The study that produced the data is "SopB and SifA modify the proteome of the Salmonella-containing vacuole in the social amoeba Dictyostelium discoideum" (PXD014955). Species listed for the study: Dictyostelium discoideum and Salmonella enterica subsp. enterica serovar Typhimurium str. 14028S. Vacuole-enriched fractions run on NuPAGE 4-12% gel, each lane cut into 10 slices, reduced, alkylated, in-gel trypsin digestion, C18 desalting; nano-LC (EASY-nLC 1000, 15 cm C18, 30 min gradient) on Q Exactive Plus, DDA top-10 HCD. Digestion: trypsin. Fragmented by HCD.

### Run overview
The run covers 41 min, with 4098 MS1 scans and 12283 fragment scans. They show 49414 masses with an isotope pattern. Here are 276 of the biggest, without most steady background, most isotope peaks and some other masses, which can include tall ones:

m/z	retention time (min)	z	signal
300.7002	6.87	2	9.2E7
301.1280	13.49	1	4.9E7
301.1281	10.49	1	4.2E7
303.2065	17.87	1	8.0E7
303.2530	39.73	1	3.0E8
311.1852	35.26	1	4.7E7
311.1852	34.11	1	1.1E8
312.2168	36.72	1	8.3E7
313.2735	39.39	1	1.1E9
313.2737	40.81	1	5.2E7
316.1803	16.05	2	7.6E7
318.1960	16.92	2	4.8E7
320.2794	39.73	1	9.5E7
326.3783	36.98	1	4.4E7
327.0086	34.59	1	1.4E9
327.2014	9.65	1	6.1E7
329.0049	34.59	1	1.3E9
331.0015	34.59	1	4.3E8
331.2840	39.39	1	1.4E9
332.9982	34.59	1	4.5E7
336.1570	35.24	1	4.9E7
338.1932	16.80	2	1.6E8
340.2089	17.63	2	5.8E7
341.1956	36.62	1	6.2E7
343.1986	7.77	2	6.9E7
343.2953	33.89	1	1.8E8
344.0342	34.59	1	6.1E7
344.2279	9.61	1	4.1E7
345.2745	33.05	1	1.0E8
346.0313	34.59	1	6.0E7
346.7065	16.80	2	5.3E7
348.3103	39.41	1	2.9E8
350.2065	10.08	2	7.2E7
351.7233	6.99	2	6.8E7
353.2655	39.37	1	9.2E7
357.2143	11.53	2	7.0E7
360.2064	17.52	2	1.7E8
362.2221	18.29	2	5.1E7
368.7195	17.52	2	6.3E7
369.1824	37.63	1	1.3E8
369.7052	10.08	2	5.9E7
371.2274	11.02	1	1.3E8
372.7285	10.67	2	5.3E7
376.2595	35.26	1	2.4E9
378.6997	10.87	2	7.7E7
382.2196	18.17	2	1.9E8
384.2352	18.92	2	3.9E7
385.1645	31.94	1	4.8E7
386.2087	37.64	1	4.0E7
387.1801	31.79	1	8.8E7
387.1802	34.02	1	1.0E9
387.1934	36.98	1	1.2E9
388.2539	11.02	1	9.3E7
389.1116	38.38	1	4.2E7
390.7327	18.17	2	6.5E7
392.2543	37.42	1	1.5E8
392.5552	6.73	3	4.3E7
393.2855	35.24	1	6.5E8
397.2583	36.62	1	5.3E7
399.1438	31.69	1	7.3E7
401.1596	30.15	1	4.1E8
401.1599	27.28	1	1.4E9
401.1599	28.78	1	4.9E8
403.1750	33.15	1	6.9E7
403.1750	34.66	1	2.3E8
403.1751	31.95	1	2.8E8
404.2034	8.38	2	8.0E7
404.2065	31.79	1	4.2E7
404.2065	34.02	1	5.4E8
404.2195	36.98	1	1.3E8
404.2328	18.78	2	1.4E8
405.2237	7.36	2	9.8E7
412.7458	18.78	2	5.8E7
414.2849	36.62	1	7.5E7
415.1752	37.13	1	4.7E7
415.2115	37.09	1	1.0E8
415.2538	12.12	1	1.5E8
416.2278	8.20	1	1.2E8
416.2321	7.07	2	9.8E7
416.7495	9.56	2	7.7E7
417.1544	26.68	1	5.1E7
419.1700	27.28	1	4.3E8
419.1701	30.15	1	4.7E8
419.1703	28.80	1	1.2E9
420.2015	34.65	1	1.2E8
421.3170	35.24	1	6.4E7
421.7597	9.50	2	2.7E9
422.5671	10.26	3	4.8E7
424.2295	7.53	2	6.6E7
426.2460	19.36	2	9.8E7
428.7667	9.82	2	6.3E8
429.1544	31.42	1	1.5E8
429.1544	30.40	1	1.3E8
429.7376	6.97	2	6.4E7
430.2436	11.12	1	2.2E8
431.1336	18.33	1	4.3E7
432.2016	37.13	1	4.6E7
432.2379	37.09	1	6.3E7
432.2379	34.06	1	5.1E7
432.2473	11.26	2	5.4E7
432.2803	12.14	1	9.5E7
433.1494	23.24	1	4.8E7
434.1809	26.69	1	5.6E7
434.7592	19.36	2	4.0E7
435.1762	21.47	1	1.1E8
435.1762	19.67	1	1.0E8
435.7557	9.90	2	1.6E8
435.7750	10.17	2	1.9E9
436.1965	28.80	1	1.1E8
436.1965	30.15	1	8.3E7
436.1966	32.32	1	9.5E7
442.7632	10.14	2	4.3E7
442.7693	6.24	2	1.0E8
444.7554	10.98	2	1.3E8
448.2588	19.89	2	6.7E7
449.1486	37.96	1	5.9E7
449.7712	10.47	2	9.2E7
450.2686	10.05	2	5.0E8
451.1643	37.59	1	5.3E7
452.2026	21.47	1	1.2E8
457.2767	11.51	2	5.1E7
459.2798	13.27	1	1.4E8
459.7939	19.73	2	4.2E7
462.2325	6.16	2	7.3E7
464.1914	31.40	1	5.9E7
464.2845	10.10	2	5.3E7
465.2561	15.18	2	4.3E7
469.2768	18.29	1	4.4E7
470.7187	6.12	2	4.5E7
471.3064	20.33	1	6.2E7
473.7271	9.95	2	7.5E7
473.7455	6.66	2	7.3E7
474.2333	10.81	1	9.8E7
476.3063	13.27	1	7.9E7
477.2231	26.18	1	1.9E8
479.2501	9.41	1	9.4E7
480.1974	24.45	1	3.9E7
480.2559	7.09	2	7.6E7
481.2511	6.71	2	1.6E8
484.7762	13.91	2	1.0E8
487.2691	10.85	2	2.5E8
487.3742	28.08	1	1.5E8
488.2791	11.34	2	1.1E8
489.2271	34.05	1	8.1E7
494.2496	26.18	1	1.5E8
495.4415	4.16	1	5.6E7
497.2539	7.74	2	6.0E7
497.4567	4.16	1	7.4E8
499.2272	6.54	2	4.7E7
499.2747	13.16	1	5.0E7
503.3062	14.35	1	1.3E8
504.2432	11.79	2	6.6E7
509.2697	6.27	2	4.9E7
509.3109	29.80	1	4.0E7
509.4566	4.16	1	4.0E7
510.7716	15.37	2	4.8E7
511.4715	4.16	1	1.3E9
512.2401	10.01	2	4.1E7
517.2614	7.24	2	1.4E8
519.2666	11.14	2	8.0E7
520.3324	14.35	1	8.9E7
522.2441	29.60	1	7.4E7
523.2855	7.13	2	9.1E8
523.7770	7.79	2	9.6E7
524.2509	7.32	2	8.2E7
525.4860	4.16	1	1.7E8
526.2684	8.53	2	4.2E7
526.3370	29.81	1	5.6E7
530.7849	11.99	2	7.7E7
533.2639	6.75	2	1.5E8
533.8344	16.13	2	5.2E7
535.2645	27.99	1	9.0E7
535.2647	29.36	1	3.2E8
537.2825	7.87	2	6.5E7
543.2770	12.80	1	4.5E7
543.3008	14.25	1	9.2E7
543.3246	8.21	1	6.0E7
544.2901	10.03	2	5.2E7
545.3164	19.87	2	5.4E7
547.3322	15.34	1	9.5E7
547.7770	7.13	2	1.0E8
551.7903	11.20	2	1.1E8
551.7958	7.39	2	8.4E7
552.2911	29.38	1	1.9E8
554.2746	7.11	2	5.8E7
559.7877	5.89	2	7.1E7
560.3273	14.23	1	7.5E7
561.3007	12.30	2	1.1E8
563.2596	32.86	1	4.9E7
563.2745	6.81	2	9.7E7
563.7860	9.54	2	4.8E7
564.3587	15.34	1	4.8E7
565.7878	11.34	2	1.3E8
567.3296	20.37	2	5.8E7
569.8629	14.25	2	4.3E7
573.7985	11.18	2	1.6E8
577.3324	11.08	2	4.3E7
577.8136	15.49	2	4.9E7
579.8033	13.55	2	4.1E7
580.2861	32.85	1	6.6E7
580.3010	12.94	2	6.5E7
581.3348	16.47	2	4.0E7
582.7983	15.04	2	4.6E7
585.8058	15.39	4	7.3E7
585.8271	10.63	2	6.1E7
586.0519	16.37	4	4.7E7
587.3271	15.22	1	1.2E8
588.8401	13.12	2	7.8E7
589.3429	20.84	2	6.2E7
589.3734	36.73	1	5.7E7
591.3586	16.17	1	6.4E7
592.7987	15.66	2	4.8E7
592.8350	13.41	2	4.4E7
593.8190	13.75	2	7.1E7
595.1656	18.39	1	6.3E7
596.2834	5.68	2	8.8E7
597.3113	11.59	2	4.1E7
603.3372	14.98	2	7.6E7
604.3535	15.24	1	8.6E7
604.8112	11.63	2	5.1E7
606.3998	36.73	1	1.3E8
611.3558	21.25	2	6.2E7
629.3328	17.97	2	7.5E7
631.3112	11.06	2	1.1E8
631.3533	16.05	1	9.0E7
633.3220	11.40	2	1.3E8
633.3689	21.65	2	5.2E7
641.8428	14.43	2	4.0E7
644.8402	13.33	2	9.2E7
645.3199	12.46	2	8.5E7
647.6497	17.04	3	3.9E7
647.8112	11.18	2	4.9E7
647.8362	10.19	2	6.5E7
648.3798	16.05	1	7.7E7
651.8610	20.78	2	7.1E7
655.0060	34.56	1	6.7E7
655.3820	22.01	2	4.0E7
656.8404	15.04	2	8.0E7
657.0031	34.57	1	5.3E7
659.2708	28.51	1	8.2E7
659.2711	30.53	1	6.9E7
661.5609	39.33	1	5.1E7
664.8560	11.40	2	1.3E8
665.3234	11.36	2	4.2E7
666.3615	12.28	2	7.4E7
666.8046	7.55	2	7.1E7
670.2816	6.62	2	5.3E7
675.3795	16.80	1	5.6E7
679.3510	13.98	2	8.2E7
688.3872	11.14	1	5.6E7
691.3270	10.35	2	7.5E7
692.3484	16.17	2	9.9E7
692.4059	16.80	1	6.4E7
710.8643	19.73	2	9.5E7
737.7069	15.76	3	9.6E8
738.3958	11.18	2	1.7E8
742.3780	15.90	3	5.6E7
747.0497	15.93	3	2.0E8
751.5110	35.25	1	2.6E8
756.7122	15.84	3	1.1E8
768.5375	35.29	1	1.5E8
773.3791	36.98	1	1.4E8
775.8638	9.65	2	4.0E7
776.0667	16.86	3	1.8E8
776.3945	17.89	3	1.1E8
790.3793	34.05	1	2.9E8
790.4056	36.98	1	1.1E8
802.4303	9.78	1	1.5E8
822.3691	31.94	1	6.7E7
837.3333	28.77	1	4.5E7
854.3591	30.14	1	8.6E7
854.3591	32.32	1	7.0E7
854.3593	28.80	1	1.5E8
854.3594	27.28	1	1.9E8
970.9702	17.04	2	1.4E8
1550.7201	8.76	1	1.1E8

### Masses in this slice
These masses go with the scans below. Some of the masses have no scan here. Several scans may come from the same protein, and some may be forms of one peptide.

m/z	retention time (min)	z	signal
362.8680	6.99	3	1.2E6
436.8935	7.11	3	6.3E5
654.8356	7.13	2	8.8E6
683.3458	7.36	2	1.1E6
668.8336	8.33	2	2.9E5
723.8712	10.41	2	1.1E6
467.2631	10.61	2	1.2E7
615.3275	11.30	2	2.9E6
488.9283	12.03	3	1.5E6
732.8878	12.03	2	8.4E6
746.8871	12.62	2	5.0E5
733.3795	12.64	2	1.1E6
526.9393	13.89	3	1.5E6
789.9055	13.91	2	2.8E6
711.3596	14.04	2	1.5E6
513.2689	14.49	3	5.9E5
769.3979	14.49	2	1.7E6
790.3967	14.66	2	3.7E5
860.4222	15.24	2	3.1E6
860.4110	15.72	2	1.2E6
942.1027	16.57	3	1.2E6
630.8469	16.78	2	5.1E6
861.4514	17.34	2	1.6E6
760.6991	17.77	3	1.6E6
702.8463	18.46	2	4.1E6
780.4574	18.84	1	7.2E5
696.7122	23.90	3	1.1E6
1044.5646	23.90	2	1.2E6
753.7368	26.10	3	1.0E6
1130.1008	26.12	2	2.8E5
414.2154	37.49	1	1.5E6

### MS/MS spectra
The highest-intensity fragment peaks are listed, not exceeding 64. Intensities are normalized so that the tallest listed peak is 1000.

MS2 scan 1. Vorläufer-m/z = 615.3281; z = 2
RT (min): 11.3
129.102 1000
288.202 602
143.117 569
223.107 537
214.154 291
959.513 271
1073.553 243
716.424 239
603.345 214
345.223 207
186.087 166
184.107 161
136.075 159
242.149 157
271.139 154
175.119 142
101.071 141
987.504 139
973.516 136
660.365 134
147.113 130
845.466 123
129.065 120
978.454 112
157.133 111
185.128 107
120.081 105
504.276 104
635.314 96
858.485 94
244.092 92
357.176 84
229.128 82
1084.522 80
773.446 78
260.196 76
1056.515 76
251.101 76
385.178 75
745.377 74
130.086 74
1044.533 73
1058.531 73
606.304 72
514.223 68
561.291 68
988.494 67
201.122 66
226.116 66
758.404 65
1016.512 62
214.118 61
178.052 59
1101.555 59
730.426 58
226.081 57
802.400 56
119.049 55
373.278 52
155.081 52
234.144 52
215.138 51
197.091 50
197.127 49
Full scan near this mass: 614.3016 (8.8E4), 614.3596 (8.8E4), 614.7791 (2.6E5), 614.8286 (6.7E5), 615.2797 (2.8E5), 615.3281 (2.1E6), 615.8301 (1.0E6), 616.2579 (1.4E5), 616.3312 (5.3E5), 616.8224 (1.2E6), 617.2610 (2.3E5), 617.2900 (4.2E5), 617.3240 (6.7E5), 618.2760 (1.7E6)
Interpreted peaks: y1 = 175.119, y2 = 288.202, y4 = 504.276, y5 = 603.345, y6 = 716.424, y7 = 845.466, y8 = 959.513, y9 = 1073.553, b2 = 271.139, b3 = 385.178, b4 = 514.223, y9-NH3 = 1056.515, a1 = 129.102, int. NEL = 357.176
Best hit: [+57.0215]-VNNELVTDIR
Est. probability: 85%
Other candidates: other [15%]
Protein: Talin-A (talA, P0CE95)

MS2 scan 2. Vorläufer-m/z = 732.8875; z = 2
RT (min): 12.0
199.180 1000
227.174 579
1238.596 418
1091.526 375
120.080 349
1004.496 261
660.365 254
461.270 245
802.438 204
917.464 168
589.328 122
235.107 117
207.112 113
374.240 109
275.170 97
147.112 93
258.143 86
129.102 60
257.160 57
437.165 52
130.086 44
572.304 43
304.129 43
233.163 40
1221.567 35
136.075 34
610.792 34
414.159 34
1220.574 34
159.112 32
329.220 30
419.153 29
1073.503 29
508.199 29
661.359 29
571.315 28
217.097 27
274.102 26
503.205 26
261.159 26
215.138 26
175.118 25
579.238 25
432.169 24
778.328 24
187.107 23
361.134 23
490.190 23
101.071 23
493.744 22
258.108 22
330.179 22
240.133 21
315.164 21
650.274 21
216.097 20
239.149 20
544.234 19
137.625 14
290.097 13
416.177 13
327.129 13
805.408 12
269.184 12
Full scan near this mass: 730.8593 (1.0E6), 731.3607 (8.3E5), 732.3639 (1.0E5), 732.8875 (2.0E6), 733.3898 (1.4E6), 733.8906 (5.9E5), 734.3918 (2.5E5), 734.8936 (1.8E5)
Interpreted peaks: y1 = 147.112, y2 = 275.170, y5 = 589.328, y6 = 660.365, y8 = 802.438, y9 = 917.464, y12 = 1238.596, b2 = 227.174, b3 = 374.240, b4 = 461.270, b8 = 805.408, b10 = 1004.496, b11 = 1091.526, y1-H2O = 129.102, y1-NH3 = 130.086, y2-H2O = 257.160, y2-NH3 = 258.143, y5-H2O = 571.315, y5-NH3 = 572.304, y10-H2O²⁺ = 493.744, y12-H2O = 1220.574, y12-NH3 = 1221.567, y12-H2O²⁺ = 610.792, a2 = 199.180, int. SV-CO = 159.112, int. SV = 187.107, int. FS-CO = 207.112, int. QS = 216.097, int. FS-H2O = 217.097, int. IF-CO = 233.163, int. FS = 235.107, int. DAA = 258.108, int. IF = 261.159, int. SDA = 274.102, int. SSD = 290.097, int. QSV = 315.164, int. SSDA = 361.134, int. FSSD = 437.165, Q immonium = 101.071, F immonium = 120.080
Best hit: LIFSSDAAAQSVQK
Est. probability: 99%
Protein: Talin-A (talA, P0CE95)

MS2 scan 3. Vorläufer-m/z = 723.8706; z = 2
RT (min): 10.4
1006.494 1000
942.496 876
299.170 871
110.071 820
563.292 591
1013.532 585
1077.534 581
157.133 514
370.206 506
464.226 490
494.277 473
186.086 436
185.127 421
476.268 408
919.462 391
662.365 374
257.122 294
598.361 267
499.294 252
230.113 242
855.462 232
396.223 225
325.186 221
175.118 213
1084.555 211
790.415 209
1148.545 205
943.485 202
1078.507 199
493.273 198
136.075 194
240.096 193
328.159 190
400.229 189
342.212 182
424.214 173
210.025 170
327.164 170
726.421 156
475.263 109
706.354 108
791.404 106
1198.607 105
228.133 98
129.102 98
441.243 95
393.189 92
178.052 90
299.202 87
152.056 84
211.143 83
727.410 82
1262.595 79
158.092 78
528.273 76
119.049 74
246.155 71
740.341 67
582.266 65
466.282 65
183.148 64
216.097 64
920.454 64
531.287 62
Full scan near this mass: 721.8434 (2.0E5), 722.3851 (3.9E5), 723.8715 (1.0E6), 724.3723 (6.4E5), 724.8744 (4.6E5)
Interpreted peaks: y1 = 175.118, y2 = 246.155, y3 = 393.189, y4 = 464.226, y5 = 563.292, y6 = 662.365, y7 = 790.415, y8 = 919.462, y9 = 1006.494, y10 = 1077.534, b2 = 185.127, b3 = 299.170, b4 = 370.206, b5 = 441.243, b6 = 528.273, y1-NH3 = 158.092, y4-CH4SO = 400.229, y5-CH4SO = 499.294, y6-CH4SO = 598.361, y7-CH4SO = 726.421, y8-CH4SO = 855.462, y9-CH4SO = 942.496, y10-CH4SO = 1013.532, y12-CH4SO = 1198.607, b5-NH3 = 424.214, a2 = 157.133, a4 = 342.212, int. NA = 186.086, int. LN = 228.133, int. AAS = 230.113, int. NAA = 257.122
Best hit: ALNAASQ[+0.9840]QVVAM[+15.9949]AR
Est. probability: 70%
Other candidates: ALNAASQQ[+0.9840]VVAM[+15.9949]AR [30%]
Protein: Talin-A (talA, P0CE95)

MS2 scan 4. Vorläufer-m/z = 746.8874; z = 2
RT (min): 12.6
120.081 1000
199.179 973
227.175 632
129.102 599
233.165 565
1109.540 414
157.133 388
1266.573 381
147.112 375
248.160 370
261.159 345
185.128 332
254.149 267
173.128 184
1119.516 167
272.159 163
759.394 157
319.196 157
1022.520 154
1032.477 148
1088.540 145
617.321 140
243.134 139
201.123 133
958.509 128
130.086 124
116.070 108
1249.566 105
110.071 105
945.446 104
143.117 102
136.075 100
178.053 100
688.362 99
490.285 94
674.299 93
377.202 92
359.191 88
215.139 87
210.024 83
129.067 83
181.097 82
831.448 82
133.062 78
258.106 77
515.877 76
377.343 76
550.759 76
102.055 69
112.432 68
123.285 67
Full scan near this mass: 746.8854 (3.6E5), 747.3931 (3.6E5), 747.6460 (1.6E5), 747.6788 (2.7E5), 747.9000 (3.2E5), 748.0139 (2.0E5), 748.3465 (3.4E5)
Compared with scan 2, the neutral mass is about 28.00 Da heavier. The peaks in common include that scan's b2 and y1. Shifted by that mass: scan 2's b11 to 1119.516, y5 to 617.321, y6 to 688.362, y9 to 945.446, y12 to 1266.573.
Interpreted peaks: y1 = 147.112, y5 = 617.321, y6 = 688.362, y7 = 759.394, y9 = 945.446, y10 = 1032.477, y12 = 1266.573, b2 = 227.175, b11 = 1119.516, y1-H2O = 129.102, y1-NH3 = 130.086, y12-NH3 = 1249.566, a2 = 199.179, int. IF-CO = 233.165, int. DAA = 258.106, int. IF = 261.159, F immonium = 120.081
Best hit: LIFSSDAAAQS[+27.9949]VQK
Est. probability: 85%
Other candidates: other [15%]
Protein: Talin-A (talA, P0CE95)

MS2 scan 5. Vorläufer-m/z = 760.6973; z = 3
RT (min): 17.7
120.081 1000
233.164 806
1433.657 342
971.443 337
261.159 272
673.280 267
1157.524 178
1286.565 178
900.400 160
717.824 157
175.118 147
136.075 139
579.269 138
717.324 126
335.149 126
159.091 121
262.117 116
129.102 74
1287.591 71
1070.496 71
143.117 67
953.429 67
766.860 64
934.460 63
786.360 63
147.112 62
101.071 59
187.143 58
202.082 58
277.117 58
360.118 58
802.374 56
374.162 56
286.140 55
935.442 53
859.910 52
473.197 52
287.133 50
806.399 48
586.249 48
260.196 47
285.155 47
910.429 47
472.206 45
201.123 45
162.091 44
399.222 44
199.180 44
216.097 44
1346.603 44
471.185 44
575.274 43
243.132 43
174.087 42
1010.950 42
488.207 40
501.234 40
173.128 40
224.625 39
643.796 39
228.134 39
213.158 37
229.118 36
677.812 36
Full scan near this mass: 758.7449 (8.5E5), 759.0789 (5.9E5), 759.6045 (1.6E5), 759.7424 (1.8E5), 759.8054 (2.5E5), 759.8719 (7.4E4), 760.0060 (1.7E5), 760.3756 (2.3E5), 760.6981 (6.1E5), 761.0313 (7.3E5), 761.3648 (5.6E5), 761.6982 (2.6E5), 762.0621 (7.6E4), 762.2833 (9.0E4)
Interpreted peaks: y1 = 175.118, y2 = 335.149, y3 = 472.206, y4 = 586.249, y5 = 673.280, y6 = 786.360, y7 = 900.400, y8 = 971.443, y9 = 1070.496, y10 = 1157.524, y10²⁺ = 579.269, y11 = 1286.565, y11²⁺ = 643.796, y12 = 1433.657, y12²⁺ = 717.324, y13²⁺ = 766.860, y14²⁺ = 802.374, y17²⁺ = 953.429, b2 = 261.159, a2 = 233.164, int. LS-CO = 173.128, int. NS-CO = 174.087, int. LS = 201.123, int. NS = 202.082, int. TN = 216.097, int. NL = 228.134, int. FN = 262.117, int. FE = 277.117, int. NAV = 285.155, int. TNA = 287.133, int. STNA = 374.162, F immonium = 120.081, y12²⁺ 13C = 717.824
Best hit: LFNSTNAVFESVANLSNHC[+57.0215]R
Est. probability: 99%
Protein: Talin-A (talA, P0CE95)

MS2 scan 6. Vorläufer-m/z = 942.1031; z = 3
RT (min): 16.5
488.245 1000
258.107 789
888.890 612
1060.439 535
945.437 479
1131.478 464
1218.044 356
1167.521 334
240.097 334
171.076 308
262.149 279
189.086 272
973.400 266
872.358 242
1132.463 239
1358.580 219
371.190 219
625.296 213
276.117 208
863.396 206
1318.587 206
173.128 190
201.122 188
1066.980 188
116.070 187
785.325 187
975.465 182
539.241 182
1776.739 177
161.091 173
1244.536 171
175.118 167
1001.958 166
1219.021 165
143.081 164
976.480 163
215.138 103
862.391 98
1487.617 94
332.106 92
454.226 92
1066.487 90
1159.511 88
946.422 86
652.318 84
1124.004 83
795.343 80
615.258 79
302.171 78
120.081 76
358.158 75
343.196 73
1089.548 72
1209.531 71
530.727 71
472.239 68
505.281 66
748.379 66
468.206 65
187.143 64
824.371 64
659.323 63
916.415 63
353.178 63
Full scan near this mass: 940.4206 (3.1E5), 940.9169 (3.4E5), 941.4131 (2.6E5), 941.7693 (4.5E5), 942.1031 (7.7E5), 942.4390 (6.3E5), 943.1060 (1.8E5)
Interpreted peaks: y1 = 175.118, y2 = 262.149, y4 = 488.245, y5 = 625.296, y6 = 785.325, y7 = 872.358, y8 = 973.400, y9 = 1060.439, y9²⁺ = 530.727, y10 = 1131.478, y16²⁺ = 888.890, y17²⁺ = 945.437, y18²⁺ = 1001.958, y19²⁺ = 1066.487, y20²⁺ = 1124.004, y21²⁺ = 1167.521, y22²⁺ = 1218.044, b2 = 189.086, b3 = 276.117, y22-NH3²⁺ = 1209.531, b2-H2O = 171.076, b3-H2O = 258.107, b4-H2O = 371.190, b5-H2O = 472.239, b9-H2O = 916.415, b22-H2O²⁺ = 1159.511, a2 = 161.091, int. SL-CO = 173.128, int. LT-CO = 187.143, int. SL = 201.122, int. LT = 215.138, int. TSL = 302.171, int. SDE = 332.106, int. DEL = 358.158, y19²⁺ 13C = 1066.980
Best hit: STSLTSDELLSTTENLASTSC[+57.0215]HPESR isolated at M+1
Est. probability: 99%
Protein: Talin-A (talA, P0CE95)

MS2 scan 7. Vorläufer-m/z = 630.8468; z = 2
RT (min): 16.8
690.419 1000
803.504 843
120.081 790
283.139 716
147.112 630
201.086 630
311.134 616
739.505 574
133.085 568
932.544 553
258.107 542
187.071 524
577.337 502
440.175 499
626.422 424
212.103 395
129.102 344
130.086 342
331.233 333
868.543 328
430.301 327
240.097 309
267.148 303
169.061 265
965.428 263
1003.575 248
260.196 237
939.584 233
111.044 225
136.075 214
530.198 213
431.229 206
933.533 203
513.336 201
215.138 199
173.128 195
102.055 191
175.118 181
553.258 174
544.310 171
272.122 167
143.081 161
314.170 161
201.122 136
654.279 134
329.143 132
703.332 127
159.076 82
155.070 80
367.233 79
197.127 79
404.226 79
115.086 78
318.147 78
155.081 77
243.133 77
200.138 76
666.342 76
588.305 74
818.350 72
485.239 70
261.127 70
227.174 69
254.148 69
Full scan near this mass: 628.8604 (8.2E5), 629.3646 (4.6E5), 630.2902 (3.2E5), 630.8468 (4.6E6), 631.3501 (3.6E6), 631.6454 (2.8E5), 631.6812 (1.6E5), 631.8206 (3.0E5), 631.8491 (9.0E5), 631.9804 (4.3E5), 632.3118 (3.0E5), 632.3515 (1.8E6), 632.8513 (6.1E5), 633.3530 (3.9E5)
Interpreted peaks: y1 = 147.112, y2 = 260.196, y3 = 331.233, y4 = 430.301, y5 = 577.337, y6 = 690.419, y7 = 803.504, y8 = 932.544, y9 = 1003.575, b2 = 187.071, b3 = 258.107, b4 = 329.143, y1-H2O = 129.102, y1-NH3 = 130.086, y5-CH4SO = 513.336, y6-CH4SO = 626.422, y7-CH4SO = 739.505, y8-CH4SO = 868.543, y9-CH4SO = 939.584, b2-H2O = 169.061, b3-H2O = 240.097, b4-H2O = 311.134, b5-H2O = 440.175, b6-H2O = 553.258, b7-H2O = 666.342, a1 = 102.055, a2 = 159.076, int. AA-CO = 115.086, int. AA = 143.081, int. AE = 201.086, int. EL-CO = 215.138, int. LL = 227.174, int. EL = 243.133, int. LM[+15.9949] = 261.127, int. AAE = 272.122, int. AEL = 314.170, int. M[+15.9949]VA = 318.147, int. LM[+15.9949]VA = 431.229
Best hit: EGAAELLM[+15.9949]VAIK
Est. probability: 99%
Protein: Talin-A (talA, P0CE95)

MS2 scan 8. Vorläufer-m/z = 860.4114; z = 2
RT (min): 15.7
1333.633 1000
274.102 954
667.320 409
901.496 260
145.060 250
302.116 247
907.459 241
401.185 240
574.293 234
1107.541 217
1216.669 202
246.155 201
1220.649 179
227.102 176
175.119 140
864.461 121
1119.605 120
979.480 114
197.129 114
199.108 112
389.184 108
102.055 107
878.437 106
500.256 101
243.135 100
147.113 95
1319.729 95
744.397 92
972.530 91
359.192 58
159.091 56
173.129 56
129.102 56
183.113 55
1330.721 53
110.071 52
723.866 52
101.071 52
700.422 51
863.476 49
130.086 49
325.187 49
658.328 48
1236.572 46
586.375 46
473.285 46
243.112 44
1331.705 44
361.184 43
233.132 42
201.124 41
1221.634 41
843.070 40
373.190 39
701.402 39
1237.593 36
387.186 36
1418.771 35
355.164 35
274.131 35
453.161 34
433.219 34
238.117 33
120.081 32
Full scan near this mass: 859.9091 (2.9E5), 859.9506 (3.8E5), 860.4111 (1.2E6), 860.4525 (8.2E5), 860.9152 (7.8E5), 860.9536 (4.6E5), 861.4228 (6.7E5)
Interpreted peaks: y1 = 175.119, y2 = 246.155, y4 = 473.285, y5 = 586.375, y6 = 701.402, y7 = 864.461, y8 = 979.480, y9 = 1107.541, y10 = 1236.572, y11 = 1333.633, y11²⁺ = 667.320, y12²⁺ = 723.866, b2 = 145.060, b3 = 274.102, b4 = 387.186, a4 = 359.192, int. PE-CO = 199.108, int. PE = 227.102, int. EI = 243.135, Q immonium = 101.071, E immonium = 102.055
Best hit: SGEIPEQDYN[+0.9840]LLNAR
Est. probability: 80%
Other candidates: SGEIPEQDYNLLN[+0.9840]AR [15%]
Protein: Talin-A (talA, P0CE95)

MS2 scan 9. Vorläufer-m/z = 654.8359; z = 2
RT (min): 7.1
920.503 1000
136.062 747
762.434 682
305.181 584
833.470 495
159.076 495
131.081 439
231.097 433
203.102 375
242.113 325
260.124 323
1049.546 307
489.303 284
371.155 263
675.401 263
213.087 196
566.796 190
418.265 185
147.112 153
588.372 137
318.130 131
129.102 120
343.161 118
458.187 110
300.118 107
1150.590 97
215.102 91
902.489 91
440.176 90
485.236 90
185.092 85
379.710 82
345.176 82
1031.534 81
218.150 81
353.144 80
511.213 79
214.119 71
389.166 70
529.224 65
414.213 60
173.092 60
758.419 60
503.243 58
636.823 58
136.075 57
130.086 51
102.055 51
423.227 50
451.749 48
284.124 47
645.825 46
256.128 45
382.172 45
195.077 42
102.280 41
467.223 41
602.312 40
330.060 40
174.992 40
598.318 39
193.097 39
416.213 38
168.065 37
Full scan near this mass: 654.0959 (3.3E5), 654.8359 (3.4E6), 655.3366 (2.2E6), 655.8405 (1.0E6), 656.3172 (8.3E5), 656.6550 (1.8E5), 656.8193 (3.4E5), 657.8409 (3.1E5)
Interpreted peaks: y1 = 147.112, y2 = 218.150, y3 = 305.181, y4 = 418.265, y5 = 489.303, y6 = 588.372, y7 = 675.401, y8 = 762.434, y9 = 833.470, y10 = 920.503, y11 = 1049.546, y12 = 1150.590, b2 = 159.076, b3 = 260.124, b4 = 389.166, y1-H2O = 129.102, y1-NH3 = 130.086, y10-H2O = 902.489, y10-H2O²⁺ = 451.749, y11-H2O = 1031.534, y12-H2O²⁺ = 566.796, y13-H2O²⁺ = 602.312, b3-H2O = 242.113, b4-H2O = 371.155, b5-H2O = 458.187, b6-H2O = 529.224, a2 = 131.081, precursor-H2O²⁺ = 645.825, int. AT = 173.092, int. TE-CO = 203.102, int. TE-H2O = 213.087, int. TE = 231.097, int. TES-H2O = 300.118, int. TES = 318.130, int. ASSV = 345.176, E immonium = 102.055
Best hit: SATESASSVAISAK
Est. probability: 99%
Protein: Talin-A (talA, P0CE95)

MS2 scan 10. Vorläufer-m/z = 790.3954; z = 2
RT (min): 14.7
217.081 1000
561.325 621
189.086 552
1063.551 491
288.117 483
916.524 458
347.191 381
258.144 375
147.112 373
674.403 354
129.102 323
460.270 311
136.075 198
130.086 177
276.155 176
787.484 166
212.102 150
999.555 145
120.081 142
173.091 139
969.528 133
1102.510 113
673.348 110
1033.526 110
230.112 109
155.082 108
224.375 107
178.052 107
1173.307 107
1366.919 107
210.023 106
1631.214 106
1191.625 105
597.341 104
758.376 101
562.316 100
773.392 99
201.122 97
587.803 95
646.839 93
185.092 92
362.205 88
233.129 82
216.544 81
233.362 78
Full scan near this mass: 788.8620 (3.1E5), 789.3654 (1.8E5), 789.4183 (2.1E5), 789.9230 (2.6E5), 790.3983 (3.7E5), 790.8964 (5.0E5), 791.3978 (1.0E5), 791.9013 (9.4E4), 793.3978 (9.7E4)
Interpreted peaks: y1 = 147.112, y2 = 276.155, y3 = 347.191, y4 = 460.270, y5 = 561.325, y6 = 674.403, y7 = 787.484, y8 = 916.524, y9 = 1063.551, y10 = 1191.625, y11²⁺ = 646.839, b2 = 217.081, b3 = 288.117, y1-H2O = 129.102, y1-NH3 = 130.086, y2-H2O = 258.144, y10-NH3²⁺ = 587.803, y12-H2O²⁺ = 673.348, b10-H2O = 1102.510, a2 = 189.086, int. AT-H2O = 155.082, int. AT = 173.091, int. TQ-H2O = 212.102, int. TQ = 230.112
Best hit: SEATQM[+15.9949]ELLTLAQ[+0.9840]K
Est. probability: 99%
Protein: Talin-A (talA, P0CE95)

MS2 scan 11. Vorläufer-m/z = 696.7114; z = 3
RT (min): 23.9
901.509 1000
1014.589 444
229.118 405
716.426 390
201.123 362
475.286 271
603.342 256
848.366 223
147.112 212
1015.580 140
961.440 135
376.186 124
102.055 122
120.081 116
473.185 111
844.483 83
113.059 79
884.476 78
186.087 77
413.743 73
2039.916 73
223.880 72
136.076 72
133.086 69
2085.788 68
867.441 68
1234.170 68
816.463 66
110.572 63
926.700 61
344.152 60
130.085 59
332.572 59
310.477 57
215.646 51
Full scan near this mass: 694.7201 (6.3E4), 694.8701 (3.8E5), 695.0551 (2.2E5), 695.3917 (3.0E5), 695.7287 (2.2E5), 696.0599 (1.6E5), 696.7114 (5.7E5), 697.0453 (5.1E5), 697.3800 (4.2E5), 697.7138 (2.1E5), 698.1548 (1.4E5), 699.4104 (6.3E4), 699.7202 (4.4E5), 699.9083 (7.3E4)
Interpreted peaks: y1 = 147.112, y4 = 475.286, y5 = 603.342, y6 = 716.426, y7 = 844.483, y8 = 901.509, y9 = 1014.589, b2 = 229.118, b3 = 376.186, b7 = 848.366, b8 = 961.440, y1-NH3 = 130.085, y7-H2O²⁺ = 413.743, y8-NH3 = 884.476, a2 = 201.123, int. GQ = 186.087, int. QNT = 344.152, int. IDDE = 473.185, E immonium = 102.055, F immonium = 120.081
Best hit: VEFIDDELLLGQIQNTLK
Est. probability: 99%
Protein: Talin-A (talA, P0CE95)

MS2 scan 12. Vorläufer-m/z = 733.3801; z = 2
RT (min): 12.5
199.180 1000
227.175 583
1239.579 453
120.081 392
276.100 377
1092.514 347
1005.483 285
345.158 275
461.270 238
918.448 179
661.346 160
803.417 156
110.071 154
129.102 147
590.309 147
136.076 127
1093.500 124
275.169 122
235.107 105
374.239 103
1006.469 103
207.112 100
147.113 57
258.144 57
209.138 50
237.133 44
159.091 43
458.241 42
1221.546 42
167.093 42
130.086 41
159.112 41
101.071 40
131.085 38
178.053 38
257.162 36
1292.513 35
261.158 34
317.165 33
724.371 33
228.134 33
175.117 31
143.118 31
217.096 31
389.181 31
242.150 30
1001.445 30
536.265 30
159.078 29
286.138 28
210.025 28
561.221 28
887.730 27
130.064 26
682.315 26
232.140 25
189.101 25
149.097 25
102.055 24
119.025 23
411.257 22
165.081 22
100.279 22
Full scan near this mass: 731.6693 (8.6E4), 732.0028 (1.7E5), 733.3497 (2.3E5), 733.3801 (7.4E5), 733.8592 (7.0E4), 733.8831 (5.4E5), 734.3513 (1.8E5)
Against scan 2, this peptide measures about 0.99 Da heavier. Shared peaks include scan 2's b2, b3, b4, y1 and y2. Shifted by that mass: that scan's b10 to 1005.483, b11 to 1092.514, y5 to 590.309, y6 to 661.346, y8 to 803.417.
Interpreted peaks: y1 = 147.113, y2 = 275.169, y5 = 590.309, y6 = 661.346, y8 = 803.417, y9 = 918.448, y12 = 1239.579, b2 = 227.175, b3 = 374.239, b4 = 461.270, b10 = 1005.483, b11 = 1092.514, y1-H2O = 129.102, y1-NH3 = 130.086, y2-NH3 = 258.144, a2 = 199.180, precursor-H2O²⁺ = 724.371, int. FS-CO = 207.112, int. FS-H2O = 217.096, int. VQ = 228.134, int. FS = 235.107, int. IF = 261.158, Q immonium = 101.071, F immonium = 120.081
Best hit: LIFSSDAAAQ[+0.9840]SVQK
Est. probability: 98%
Protein: Talin-A (talA, P0CE95)

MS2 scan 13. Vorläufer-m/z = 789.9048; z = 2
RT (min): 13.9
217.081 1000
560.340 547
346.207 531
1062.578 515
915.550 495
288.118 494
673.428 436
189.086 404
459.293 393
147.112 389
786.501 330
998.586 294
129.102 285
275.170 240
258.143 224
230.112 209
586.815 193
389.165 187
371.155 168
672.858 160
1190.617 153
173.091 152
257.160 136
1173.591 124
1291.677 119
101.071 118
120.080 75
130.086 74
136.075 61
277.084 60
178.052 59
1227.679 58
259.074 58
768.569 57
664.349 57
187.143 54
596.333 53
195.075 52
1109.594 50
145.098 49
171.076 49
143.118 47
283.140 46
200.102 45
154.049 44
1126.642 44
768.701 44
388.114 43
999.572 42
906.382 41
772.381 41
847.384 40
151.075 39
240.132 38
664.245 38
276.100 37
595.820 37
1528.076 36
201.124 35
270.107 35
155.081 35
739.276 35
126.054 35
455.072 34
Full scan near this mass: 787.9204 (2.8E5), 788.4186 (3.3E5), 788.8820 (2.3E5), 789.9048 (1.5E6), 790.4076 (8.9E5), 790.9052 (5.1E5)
Compared with scan 10, the neutral mass is about 0.98 Da lighter. Recurring here: scan 10's b2, b3 and y1. Shifted by that mass: that scan's y2 to 275.170, y3 to 346.207, y4 to 459.293, y5 to 560.340, y6 to 673.428.
Interpreted peaks: y1 = 147.112, y2 = 275.170, y3 = 346.207, y4 = 459.293, y5 = 560.340, y6 = 673.428, y7 = 786.501, y8 = 915.550, y9 = 1062.578, y10²⁺ = 595.820, y11 = 1291.677, b2 = 217.081, b3 = 288.118, b4 = 389.165, b8 = 906.382, y1-H2O = 129.102, y1-NH3 = 130.086, y2-H2O = 257.160, y2-NH3 = 258.143, y9-CH4SO = 998.586, y10-CH4SO = 1126.642, y10-H2O²⁺ = 586.815, y12-H2O²⁺ = 672.858, b3-H2O = 270.107, b4-H2O = 371.155, a2 = 189.086, int. AT-CO = 145.098, int. AT-H2O = 155.081, int. AT = 173.091, int. AQ = 200.102, int. TQ = 230.112, int. M[+15.9949]E-H2O = 259.074, int. QM[+15.9949] = 276.100, int. M[+15.9949]E = 277.084, Q immonium = 101.071
Best hit: SEATQM[+15.9949]ELLTLAQK
Est. probability: 99%
Protein: Talin-A (talA, P0CE95)

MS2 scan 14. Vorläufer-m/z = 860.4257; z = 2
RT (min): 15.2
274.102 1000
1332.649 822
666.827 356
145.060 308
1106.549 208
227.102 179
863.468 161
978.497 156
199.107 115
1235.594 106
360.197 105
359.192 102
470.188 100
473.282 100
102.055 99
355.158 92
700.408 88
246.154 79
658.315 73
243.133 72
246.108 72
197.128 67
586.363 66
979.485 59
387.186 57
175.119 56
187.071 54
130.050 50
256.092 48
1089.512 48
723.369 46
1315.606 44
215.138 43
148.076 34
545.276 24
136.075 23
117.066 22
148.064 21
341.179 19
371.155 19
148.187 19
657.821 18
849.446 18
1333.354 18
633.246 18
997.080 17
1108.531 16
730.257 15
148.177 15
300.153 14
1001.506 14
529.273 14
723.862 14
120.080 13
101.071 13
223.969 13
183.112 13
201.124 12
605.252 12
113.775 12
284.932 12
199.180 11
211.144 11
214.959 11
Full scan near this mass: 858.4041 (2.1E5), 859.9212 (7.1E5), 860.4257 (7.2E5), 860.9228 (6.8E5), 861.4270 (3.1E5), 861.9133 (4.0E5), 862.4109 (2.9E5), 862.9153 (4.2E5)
Interpreted peaks: y1 = 175.119, y2 = 246.154, y3 = 360.197, y4 = 473.282, y5 = 586.363, y6 = 700.408, y7 = 863.468, y8 = 978.497, y9 = 1106.549, y10 = 1235.594, y11 = 1332.649, y11²⁺ = 666.827, y12²⁺ = 723.369, b2 = 145.060, b3 = 274.102, b4 = 387.186, y11-H2O²⁺ = 657.821, y11-NH3²⁺ = 658.315, b3-H2O = 256.092, a2 = 117.066, a3 = 246.108, a4 = 359.192, int. GE = 187.071, int. PE-CO = 199.107, int. IP = 211.144, int. EI-CO = 215.138, int. PE = 227.102, int. EI = 243.133, int. GEI = 300.153, int. PEQ = 355.158, int. PEQD = 470.188, int. PEQDY = 633.246, Q immonium = 101.071, E immonium = 102.055, Y immonium = 136.075
Best hit: SGEIPEQDYNLLNAR isolated at M+1
Est. probability: 99%
Protein: Talin-A (talA, P0CE95)

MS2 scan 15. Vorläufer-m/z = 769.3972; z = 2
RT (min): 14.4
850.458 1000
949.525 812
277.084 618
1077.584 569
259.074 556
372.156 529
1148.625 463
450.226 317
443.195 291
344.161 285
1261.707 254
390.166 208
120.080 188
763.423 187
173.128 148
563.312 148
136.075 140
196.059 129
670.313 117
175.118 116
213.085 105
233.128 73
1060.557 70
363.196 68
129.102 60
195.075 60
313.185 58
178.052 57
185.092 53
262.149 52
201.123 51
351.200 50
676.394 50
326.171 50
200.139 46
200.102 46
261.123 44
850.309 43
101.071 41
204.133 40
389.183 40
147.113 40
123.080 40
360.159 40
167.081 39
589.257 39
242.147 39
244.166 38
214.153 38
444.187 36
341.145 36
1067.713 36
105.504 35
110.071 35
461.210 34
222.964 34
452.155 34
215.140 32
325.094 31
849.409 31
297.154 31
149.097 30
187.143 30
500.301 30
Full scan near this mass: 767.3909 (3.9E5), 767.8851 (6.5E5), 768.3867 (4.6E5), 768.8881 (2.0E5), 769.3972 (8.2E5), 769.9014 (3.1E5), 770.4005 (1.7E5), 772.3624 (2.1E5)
Interpreted peaks: y1 = 175.118, y2 = 262.149, y3 = 363.196, y4 = 450.226, y5 = 563.312, y6 = 676.394, y7 = 763.423, y8 = 850.458, y9 = 949.525, y10 = 1077.584, y11 = 1148.625, y12 = 1261.707, b2 = 277.084, b3 = 390.166, b4 = 461.210, b5 = 589.257, y10-NH3 = 1060.557, b2-CH4SO = 213.085, b2-H2O = 259.074, b3-CH4SO = 326.171, b3-H2O = 372.156, b4-H2O = 443.195, b6-H2O = 670.313, int. SL-CO = 173.128, int. AQ = 200.102, int. SL = 201.123, int. M[+15.9949]I-CO = 233.128, int. M[+15.9949]I = 261.123, int. IAQ = 313.185, Q immonium = 101.071
Best hit: EM[+15.9949]IAQVSSLISTSR
Est. probability: 99%
Protein: Talin-A (talA, P0CE95)

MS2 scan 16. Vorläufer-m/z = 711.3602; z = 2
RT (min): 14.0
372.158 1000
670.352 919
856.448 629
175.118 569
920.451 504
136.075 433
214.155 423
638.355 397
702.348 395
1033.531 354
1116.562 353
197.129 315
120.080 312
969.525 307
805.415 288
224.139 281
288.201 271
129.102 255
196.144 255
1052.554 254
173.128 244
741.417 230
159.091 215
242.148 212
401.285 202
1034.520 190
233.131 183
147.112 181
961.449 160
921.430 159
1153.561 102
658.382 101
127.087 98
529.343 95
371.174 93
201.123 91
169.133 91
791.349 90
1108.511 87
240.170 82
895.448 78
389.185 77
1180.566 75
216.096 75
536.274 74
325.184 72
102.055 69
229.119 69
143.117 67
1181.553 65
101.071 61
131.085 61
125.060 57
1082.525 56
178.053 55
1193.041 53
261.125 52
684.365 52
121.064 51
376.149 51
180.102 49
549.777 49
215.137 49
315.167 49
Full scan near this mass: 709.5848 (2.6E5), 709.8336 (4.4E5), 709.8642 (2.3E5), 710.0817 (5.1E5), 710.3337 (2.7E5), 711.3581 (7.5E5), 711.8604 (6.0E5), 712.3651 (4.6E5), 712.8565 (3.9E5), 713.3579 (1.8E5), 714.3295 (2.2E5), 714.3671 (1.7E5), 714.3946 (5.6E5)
Interpreted peaks: y1 = 175.118, y2 = 288.201, y3 = 401.285, y4 = 529.343, y5 = 658.382, y6 = 805.415, y7 = 920.451, y8 = 1033.531, y9 = 1180.566, b2 = 242.148, b3 = 389.185, y6-CH4SO = 741.417, y7-CH4SO = 856.448, y9-CH4SO = 1116.562, b2-H2O = 224.139, b3-CH4SO = 325.184, b3-H2O = 371.174, b3-NH3 = 372.158, a1 = 101.071, a2 = 214.155, precursor-H2O²⁺ = 702.348, E immonium = 102.055
Best hit: QLM[+15.9949]IDM[+15.9949]EQLIR
Est. probability: 99%
Protein: Talin-A (talA, P0CE95)

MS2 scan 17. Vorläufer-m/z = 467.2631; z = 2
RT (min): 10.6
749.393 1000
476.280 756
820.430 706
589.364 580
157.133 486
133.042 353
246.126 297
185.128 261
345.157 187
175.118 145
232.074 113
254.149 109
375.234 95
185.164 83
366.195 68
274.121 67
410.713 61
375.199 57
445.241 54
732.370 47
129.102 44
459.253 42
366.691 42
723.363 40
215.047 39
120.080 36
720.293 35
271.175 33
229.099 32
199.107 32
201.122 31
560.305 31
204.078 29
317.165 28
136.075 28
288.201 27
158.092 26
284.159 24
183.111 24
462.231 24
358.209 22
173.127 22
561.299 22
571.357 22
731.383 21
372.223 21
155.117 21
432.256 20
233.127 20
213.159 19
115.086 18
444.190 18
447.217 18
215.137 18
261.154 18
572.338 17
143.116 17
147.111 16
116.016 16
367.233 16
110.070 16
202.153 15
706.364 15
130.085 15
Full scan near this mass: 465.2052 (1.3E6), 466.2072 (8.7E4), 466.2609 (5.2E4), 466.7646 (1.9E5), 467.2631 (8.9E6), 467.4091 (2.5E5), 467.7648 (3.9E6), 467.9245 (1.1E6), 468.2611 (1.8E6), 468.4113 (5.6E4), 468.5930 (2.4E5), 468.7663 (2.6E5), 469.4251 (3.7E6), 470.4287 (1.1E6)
Interpreted peaks: y1 = 175.118, y2 = 288.201, y3 = 375.234, y4 = 476.280, y5 = 589.364, y6 = 749.393, y6²⁺ = 375.199, y7 = 820.430, b2 = 185.128, b3 = 345.157, y1-NH3 = 158.092, y2-NH3 = 271.175, y3-NH3 = 358.209, y4-NH3 = 459.253, y5-H2O = 571.357, y5-NH3 = 572.338, y6-H2O = 731.383, y6-NH3 = 732.370, y6-H2O²⁺ = 366.195, y6-NH3²⁺ = 366.691, a2 = 157.133, a3 = 317.165, int. SL-CO = 173.127, int. SL-H2O = 183.111, int. SL = 201.122, int. AC[+57.0215]-CO = 204.078, int. IT = 215.137, int. AC[+57.0215] = 232.074, int. C[+57.0215]I-CO = 246.126, int. C[+57.0215]I = 274.121, C(cam) immonium = 133.042
Best hit: IAC[+57.0215]ITSLR
Est. probability: 99%
Protein: Talin-A (talA, P0CE95)

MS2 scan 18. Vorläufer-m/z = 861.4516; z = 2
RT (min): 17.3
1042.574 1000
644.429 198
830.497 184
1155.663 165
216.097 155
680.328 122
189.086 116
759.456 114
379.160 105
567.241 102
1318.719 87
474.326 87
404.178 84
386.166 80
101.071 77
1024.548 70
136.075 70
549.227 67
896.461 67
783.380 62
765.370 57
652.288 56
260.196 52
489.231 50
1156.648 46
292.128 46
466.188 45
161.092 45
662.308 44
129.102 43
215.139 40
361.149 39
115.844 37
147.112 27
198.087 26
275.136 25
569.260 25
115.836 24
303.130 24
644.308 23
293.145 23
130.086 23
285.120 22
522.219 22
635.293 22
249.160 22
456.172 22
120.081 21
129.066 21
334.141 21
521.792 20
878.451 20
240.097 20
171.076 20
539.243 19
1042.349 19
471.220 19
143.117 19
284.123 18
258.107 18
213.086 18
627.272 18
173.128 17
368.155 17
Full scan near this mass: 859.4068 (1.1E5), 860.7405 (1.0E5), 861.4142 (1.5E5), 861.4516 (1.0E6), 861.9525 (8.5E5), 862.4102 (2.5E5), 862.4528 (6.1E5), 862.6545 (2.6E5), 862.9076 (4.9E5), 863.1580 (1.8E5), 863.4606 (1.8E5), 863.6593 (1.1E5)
Interpreted peaks: y1 = 147.112, y2 = 260.196, y4 = 474.326, y6 = 644.429, y7 = 759.456, y8 = 830.497, y10 = 1042.574, y10²⁺ = 521.792, y11 = 1155.663, y12 = 1318.719, b2 = 189.086, b4 = 404.178, b5 = 567.241, b6 = 680.328, y1-H2O = 129.102, y1-NH3 = 130.086, y10-H2O = 1024.548, b2-H2O = 171.076, b3-H2O = 258.107, b4-H2O = 386.166, b5-H2O = 549.227, b6-H2O = 662.308, a2 = 161.092, a5 = 539.243, int. SQ-H2O = 198.087, int. PD = 213.086, int. IT = 215.139, int. SQ = 216.097, int. PDA = 284.123, int. SSQ-H2O = 285.120, int. QY = 292.128, int. SSQ = 303.130, int. SQY-H2O = 361.149, int. SQY = 379.160, int. PDAN[+0.9840]G = 456.172, int. YLPD = 489.231, Q immonium = 101.071, Y immonium = 136.075
Best hit: TSSQYLPDAN[+0.9840]GITLLK
Est. probability: 99%
Protein: Talin-A (talA, P0CE95)

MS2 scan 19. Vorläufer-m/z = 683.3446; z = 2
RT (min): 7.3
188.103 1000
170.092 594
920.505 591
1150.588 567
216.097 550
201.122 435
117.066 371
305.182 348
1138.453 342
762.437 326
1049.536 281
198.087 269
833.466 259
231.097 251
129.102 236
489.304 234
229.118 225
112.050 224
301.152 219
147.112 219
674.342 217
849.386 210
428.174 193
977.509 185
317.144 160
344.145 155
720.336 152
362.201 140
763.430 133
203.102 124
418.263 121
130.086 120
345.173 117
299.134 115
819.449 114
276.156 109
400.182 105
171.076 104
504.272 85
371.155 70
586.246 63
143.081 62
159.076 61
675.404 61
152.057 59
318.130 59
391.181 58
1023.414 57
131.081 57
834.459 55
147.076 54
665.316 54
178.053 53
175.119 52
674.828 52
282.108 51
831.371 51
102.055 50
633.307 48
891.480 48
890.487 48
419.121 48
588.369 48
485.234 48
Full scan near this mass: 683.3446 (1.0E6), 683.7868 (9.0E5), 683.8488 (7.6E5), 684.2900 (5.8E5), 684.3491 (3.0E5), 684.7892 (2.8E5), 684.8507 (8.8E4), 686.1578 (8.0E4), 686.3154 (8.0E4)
Relative to scan 9, this peptide measures about 57.02 Da heavier. Shared peaks include scan 9's y5, y6, y7, y8, y9, y10, y11 and y12. Shifted by that mass: that scan's b2 to 216.097, b3 to 317.144.
Interpreted peaks: y1 = 147.112, y3 = 305.182, y4 = 418.263, y5 = 489.304, y6 = 588.369, y7 = 675.404, y8 = 762.437, y9 = 833.466, y10 = 920.505, y11 = 1049.536, y12 = 1150.588, b2 = 216.097, b3 = 317.144, y1-H2O = 129.102, y1-NH3 = 130.086, y2-NH3 = 201.122, b2-H2O = 198.087, b3-H2O = 299.134, b4-H2O = 428.174, b6-H2O = 586.246, a1 = 117.066, a2 = 188.103, precursor-H2O²⁺ = 674.342, precursor-NH3²⁺ = 674.828, int. SA-CO = 131.081, int. SA = 159.076, int. TE-CO = 203.102, int. TE = 231.097, int. TES = 318.130, int. ASSV = 345.173, E immonium = 102.055
Best hit: [+57.0215]-SATESASSVAISAK
Est. probability: 65%
Other candidates: other [35%]
Protein: Talin-A (talA, P0CE95), if the peptide is right

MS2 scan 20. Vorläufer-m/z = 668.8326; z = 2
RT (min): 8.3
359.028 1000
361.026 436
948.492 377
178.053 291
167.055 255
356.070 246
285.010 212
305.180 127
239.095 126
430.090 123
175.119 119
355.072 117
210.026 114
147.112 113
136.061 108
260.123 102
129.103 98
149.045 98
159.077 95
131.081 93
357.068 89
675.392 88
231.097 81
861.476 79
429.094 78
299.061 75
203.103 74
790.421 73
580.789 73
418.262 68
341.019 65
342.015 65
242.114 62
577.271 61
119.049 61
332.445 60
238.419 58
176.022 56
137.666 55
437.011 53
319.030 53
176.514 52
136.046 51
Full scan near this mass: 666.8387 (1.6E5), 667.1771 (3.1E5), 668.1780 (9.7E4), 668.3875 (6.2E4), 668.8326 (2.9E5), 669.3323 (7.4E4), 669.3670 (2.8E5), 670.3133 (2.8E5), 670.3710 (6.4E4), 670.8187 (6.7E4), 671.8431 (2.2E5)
Relative to scan 9, this peptide measures about 27.99 Da heavier. Shared peaks include scan 9's b2, b3, y1, y3, y4 and y7. Shifted by that mass: scan 9's y8 to 790.421, y9 to 861.476, y10 to 948.492.
Interpreted peaks: y1 = 147.112, y3 = 305.180, y4 = 418.262, y7 = 675.392, y8 = 790.421, y9 = 861.476, y10 = 948.492, b2 = 159.077, b3 = 260.123, y1-H2O = 129.103, y12-H2O²⁺ = 580.789, b3-H2O = 242.114, a2 = 131.081
Best hit: SATESAS[+27.9949]SVAISAK
Est. probability: 75%
Other candidates: SATESASS[+27.9949]VAISAK [15%]
Protein: Talin-A (talA, P0CE95)

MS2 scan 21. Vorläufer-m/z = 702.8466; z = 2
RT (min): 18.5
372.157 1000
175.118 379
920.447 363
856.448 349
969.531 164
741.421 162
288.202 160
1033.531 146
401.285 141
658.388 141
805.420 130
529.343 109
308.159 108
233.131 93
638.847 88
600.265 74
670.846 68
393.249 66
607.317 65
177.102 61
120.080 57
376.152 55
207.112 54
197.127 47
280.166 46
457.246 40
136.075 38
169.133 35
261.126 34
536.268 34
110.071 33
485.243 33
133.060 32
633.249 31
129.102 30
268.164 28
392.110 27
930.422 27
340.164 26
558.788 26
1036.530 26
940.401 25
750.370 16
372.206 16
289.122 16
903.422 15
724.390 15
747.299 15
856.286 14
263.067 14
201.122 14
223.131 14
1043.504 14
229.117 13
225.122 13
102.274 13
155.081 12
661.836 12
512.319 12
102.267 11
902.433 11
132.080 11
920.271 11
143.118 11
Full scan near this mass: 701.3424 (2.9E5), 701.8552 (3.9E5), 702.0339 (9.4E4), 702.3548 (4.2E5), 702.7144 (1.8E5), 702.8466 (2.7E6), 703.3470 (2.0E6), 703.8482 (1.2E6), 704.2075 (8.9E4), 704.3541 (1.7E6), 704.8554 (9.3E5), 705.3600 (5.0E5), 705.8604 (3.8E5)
Relative to scan 16, this peptide measures about 17.03 Da lighter. Shared peaks include scan 16's y1, y2, y3, y4, y5, y6, y7 and y8. Moved by the same mass: scan 16's b2 to 225.122, b3 to 372.157.
Interpreted peaks: y1 = 175.118, y2 = 288.202, y3 = 401.285, y4 = 529.343, y5 = 658.388, y6 = 805.420, y7 = 920.447, y8 = 1033.531, b2 = 225.122, b3 = 372.157, b4 = 485.243, b5 = 600.265, b6 = 747.299, y4-NH3 = 512.319, y6-CH4SO = 741.421, y7-CH4SO = 856.448, y7-H2O = 902.433, y7-NH3 = 903.422, y8-CH4SO = 969.531, b2-H2O = 207.112, b3-CH4SO = 308.159, b5-CH4SO = 536.268, b8-CH4SO = 940.401, a2 = 197.127, a4 = 457.246, precursor-CH4SO²⁺ = 670.846, int. ID-CO = 201.122, int. ID = 229.117, int. LM[+15.9949]-CO = 233.131, int. LM[+15.9949] = 261.126, int. DM[+15.9949] = 263.067, int. M[+15.9949]ID = 376.152, int. DM[+15.9949]E = 392.110
Best hit: [-17.0265]-QLM[+15.9949]IDM[+15.9949]EQLIR
Est. probability: 99%
Protein: Talin-A (talA, P0CE95)

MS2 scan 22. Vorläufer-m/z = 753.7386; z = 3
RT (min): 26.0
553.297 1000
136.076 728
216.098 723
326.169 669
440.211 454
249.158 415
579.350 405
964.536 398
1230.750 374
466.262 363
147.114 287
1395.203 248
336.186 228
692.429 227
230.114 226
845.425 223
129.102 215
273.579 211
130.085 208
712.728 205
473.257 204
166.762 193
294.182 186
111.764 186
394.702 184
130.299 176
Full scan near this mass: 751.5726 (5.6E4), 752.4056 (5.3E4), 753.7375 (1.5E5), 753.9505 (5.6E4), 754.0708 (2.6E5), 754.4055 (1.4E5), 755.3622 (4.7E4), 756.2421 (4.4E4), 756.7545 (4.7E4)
Interpreted peaks: y1 = 147.114, y2 = 294.182, y4 = 466.262, y5 = 579.350, y6 = 692.429, y9 = 964.536, b3 = 326.169, b4 = 440.211, b5 = 553.297, y1-H2O = 129.102, y1-NH3 = 130.085, y16-NH3²⁺ = 845.425, int. TN = 216.098, int. TQ = 230.114
Best hit: [-17.0265]-QITNITQSALNQSNALLTAFK
Est. probability: 90%
Protein: Talin-A (talA, P0CE95)

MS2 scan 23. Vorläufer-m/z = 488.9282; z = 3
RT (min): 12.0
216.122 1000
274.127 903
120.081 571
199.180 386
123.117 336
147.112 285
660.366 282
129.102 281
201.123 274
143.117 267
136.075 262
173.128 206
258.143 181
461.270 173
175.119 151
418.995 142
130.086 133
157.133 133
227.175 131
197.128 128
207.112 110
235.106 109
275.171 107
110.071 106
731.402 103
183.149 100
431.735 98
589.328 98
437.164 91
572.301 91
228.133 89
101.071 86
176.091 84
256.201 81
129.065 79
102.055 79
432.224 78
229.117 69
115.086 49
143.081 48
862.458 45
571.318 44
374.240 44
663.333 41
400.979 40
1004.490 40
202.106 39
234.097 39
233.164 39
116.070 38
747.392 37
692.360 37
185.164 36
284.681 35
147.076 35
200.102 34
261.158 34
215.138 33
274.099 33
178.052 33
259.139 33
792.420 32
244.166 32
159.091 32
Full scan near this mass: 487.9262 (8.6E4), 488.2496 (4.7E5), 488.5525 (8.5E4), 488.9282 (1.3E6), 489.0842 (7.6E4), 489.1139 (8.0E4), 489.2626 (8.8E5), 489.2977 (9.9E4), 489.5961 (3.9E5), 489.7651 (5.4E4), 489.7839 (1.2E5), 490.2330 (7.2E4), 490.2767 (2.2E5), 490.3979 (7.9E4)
The same neutral mass as scan 2, at another charge and at about the same time. Recurring here: that scan's b2, b3, b4, b10, y1, y2, y5 and y6.
Interpreted peaks: y1 = 147.112, y2 = 275.171, y5 = 589.328, y6 = 660.366, y7 = 731.402, b2 = 227.175, b3 = 374.240, b4 = 461.270, b6 = 663.333, b10 = 1004.490, y1-H2O = 129.102, y1-NH3 = 130.086, y2-NH3 = 258.143, y5-H2O = 571.318, y5-NH3 = 572.301, a2 = 199.180, int. FSSD = 437.164, Q immonium = 101.071, F immonium = 120.081
Best hit: LIFSSDAAAQSVQK
Est. probability: 99%
Protein: Talin-A (talA, P0CE95)

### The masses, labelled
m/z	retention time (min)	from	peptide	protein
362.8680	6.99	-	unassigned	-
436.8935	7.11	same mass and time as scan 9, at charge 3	SATESASSVAISAK	talA
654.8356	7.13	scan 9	SATESASSVAISAK	talA
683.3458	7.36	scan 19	[+57.0215]-SATESASSVAISAK (uncertain)	talA, if the peptide is right
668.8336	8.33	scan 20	SATESAS[+27.9949]SVAISAK (site uncertain)	talA
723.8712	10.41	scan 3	ALNAASQ[+0.9840]QVVAM[+15.9949]AR (site uncertain)	talA
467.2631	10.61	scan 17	IAC[+57.0215]ITSLR	talA
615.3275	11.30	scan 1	[+57.0215]-VNNELVTDIR	talA
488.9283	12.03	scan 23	LIFSSDAAAQSVQK	talA
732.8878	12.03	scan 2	LIFSSDAAAQSVQK	talA
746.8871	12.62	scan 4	LIFSSDAAAQS[+27.9949]VQK	talA
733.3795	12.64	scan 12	LIFSSDAAAQ[+0.9840]SVQK	talA
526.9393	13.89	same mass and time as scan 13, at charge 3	SEATQM[+15.9949]ELLTLAQK	talA
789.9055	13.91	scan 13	SEATQM[+15.9949]ELLTLAQK	talA
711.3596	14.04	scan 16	QLM[+15.9949]IDM[+15.9949]EQLIR	talA
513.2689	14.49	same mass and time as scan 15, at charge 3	EM[+15.9949]IAQVSSLISTSR	talA
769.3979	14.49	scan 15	EM[+15.9949]IAQVSSLISTSR	talA
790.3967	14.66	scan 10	SEATQM[+15.9949]ELLTLAQ[+0.9840]K	talA
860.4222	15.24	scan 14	SGEIPEQDYNLLNAR isolated at M+1	talA
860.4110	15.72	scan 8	SGEIPEQDYN[+0.9840]LLNAR (site uncertain)	talA
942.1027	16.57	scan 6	STSLTSDELLSTTENLASTSC[+57.0215]HPESR isolated at M+1	talA
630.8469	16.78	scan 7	EGAAELLM[+15.9949]VAIK	talA
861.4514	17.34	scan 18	TSSQYLPDAN[+0.9840]GITLLK	talA
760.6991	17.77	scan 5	LFNSTNAVFESVANLSNHC[+57.0215]R	talA
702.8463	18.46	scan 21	[-17.0265]-QLM[+15.9949]IDM[+15.9949]EQLIR	talA
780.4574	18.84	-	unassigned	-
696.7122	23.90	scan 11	VEFIDDELLLGQIQNTLK	talA
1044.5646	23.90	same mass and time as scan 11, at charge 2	VEFIDDELLLGQIQNTLK	talA
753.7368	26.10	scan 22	[-17.0265]-QITNITQSALNQSNALLTAFK	talA
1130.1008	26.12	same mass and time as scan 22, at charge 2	[-17.0265]-QITNITQSALNQSNALLTAFK	talA
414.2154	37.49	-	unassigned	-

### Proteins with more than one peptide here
- Scans 1, 2, 3, 4, 5, 6, 7, 8, 9, 10, 11, 12, 13, 14, 15, 16, 17, 18, 20, 21, 22 and 23: 15 peptides of Talin-A (talA, P0CE95). These scans cover residues 621-664, 666-701, 806-825, 861-868, 873-902, 927-940, 968-981, 1033-1044, 1049-1058, 1070-1083, 1104-1114 and 1200-1213 of its 2492 residues. Scan 19 may belong here too.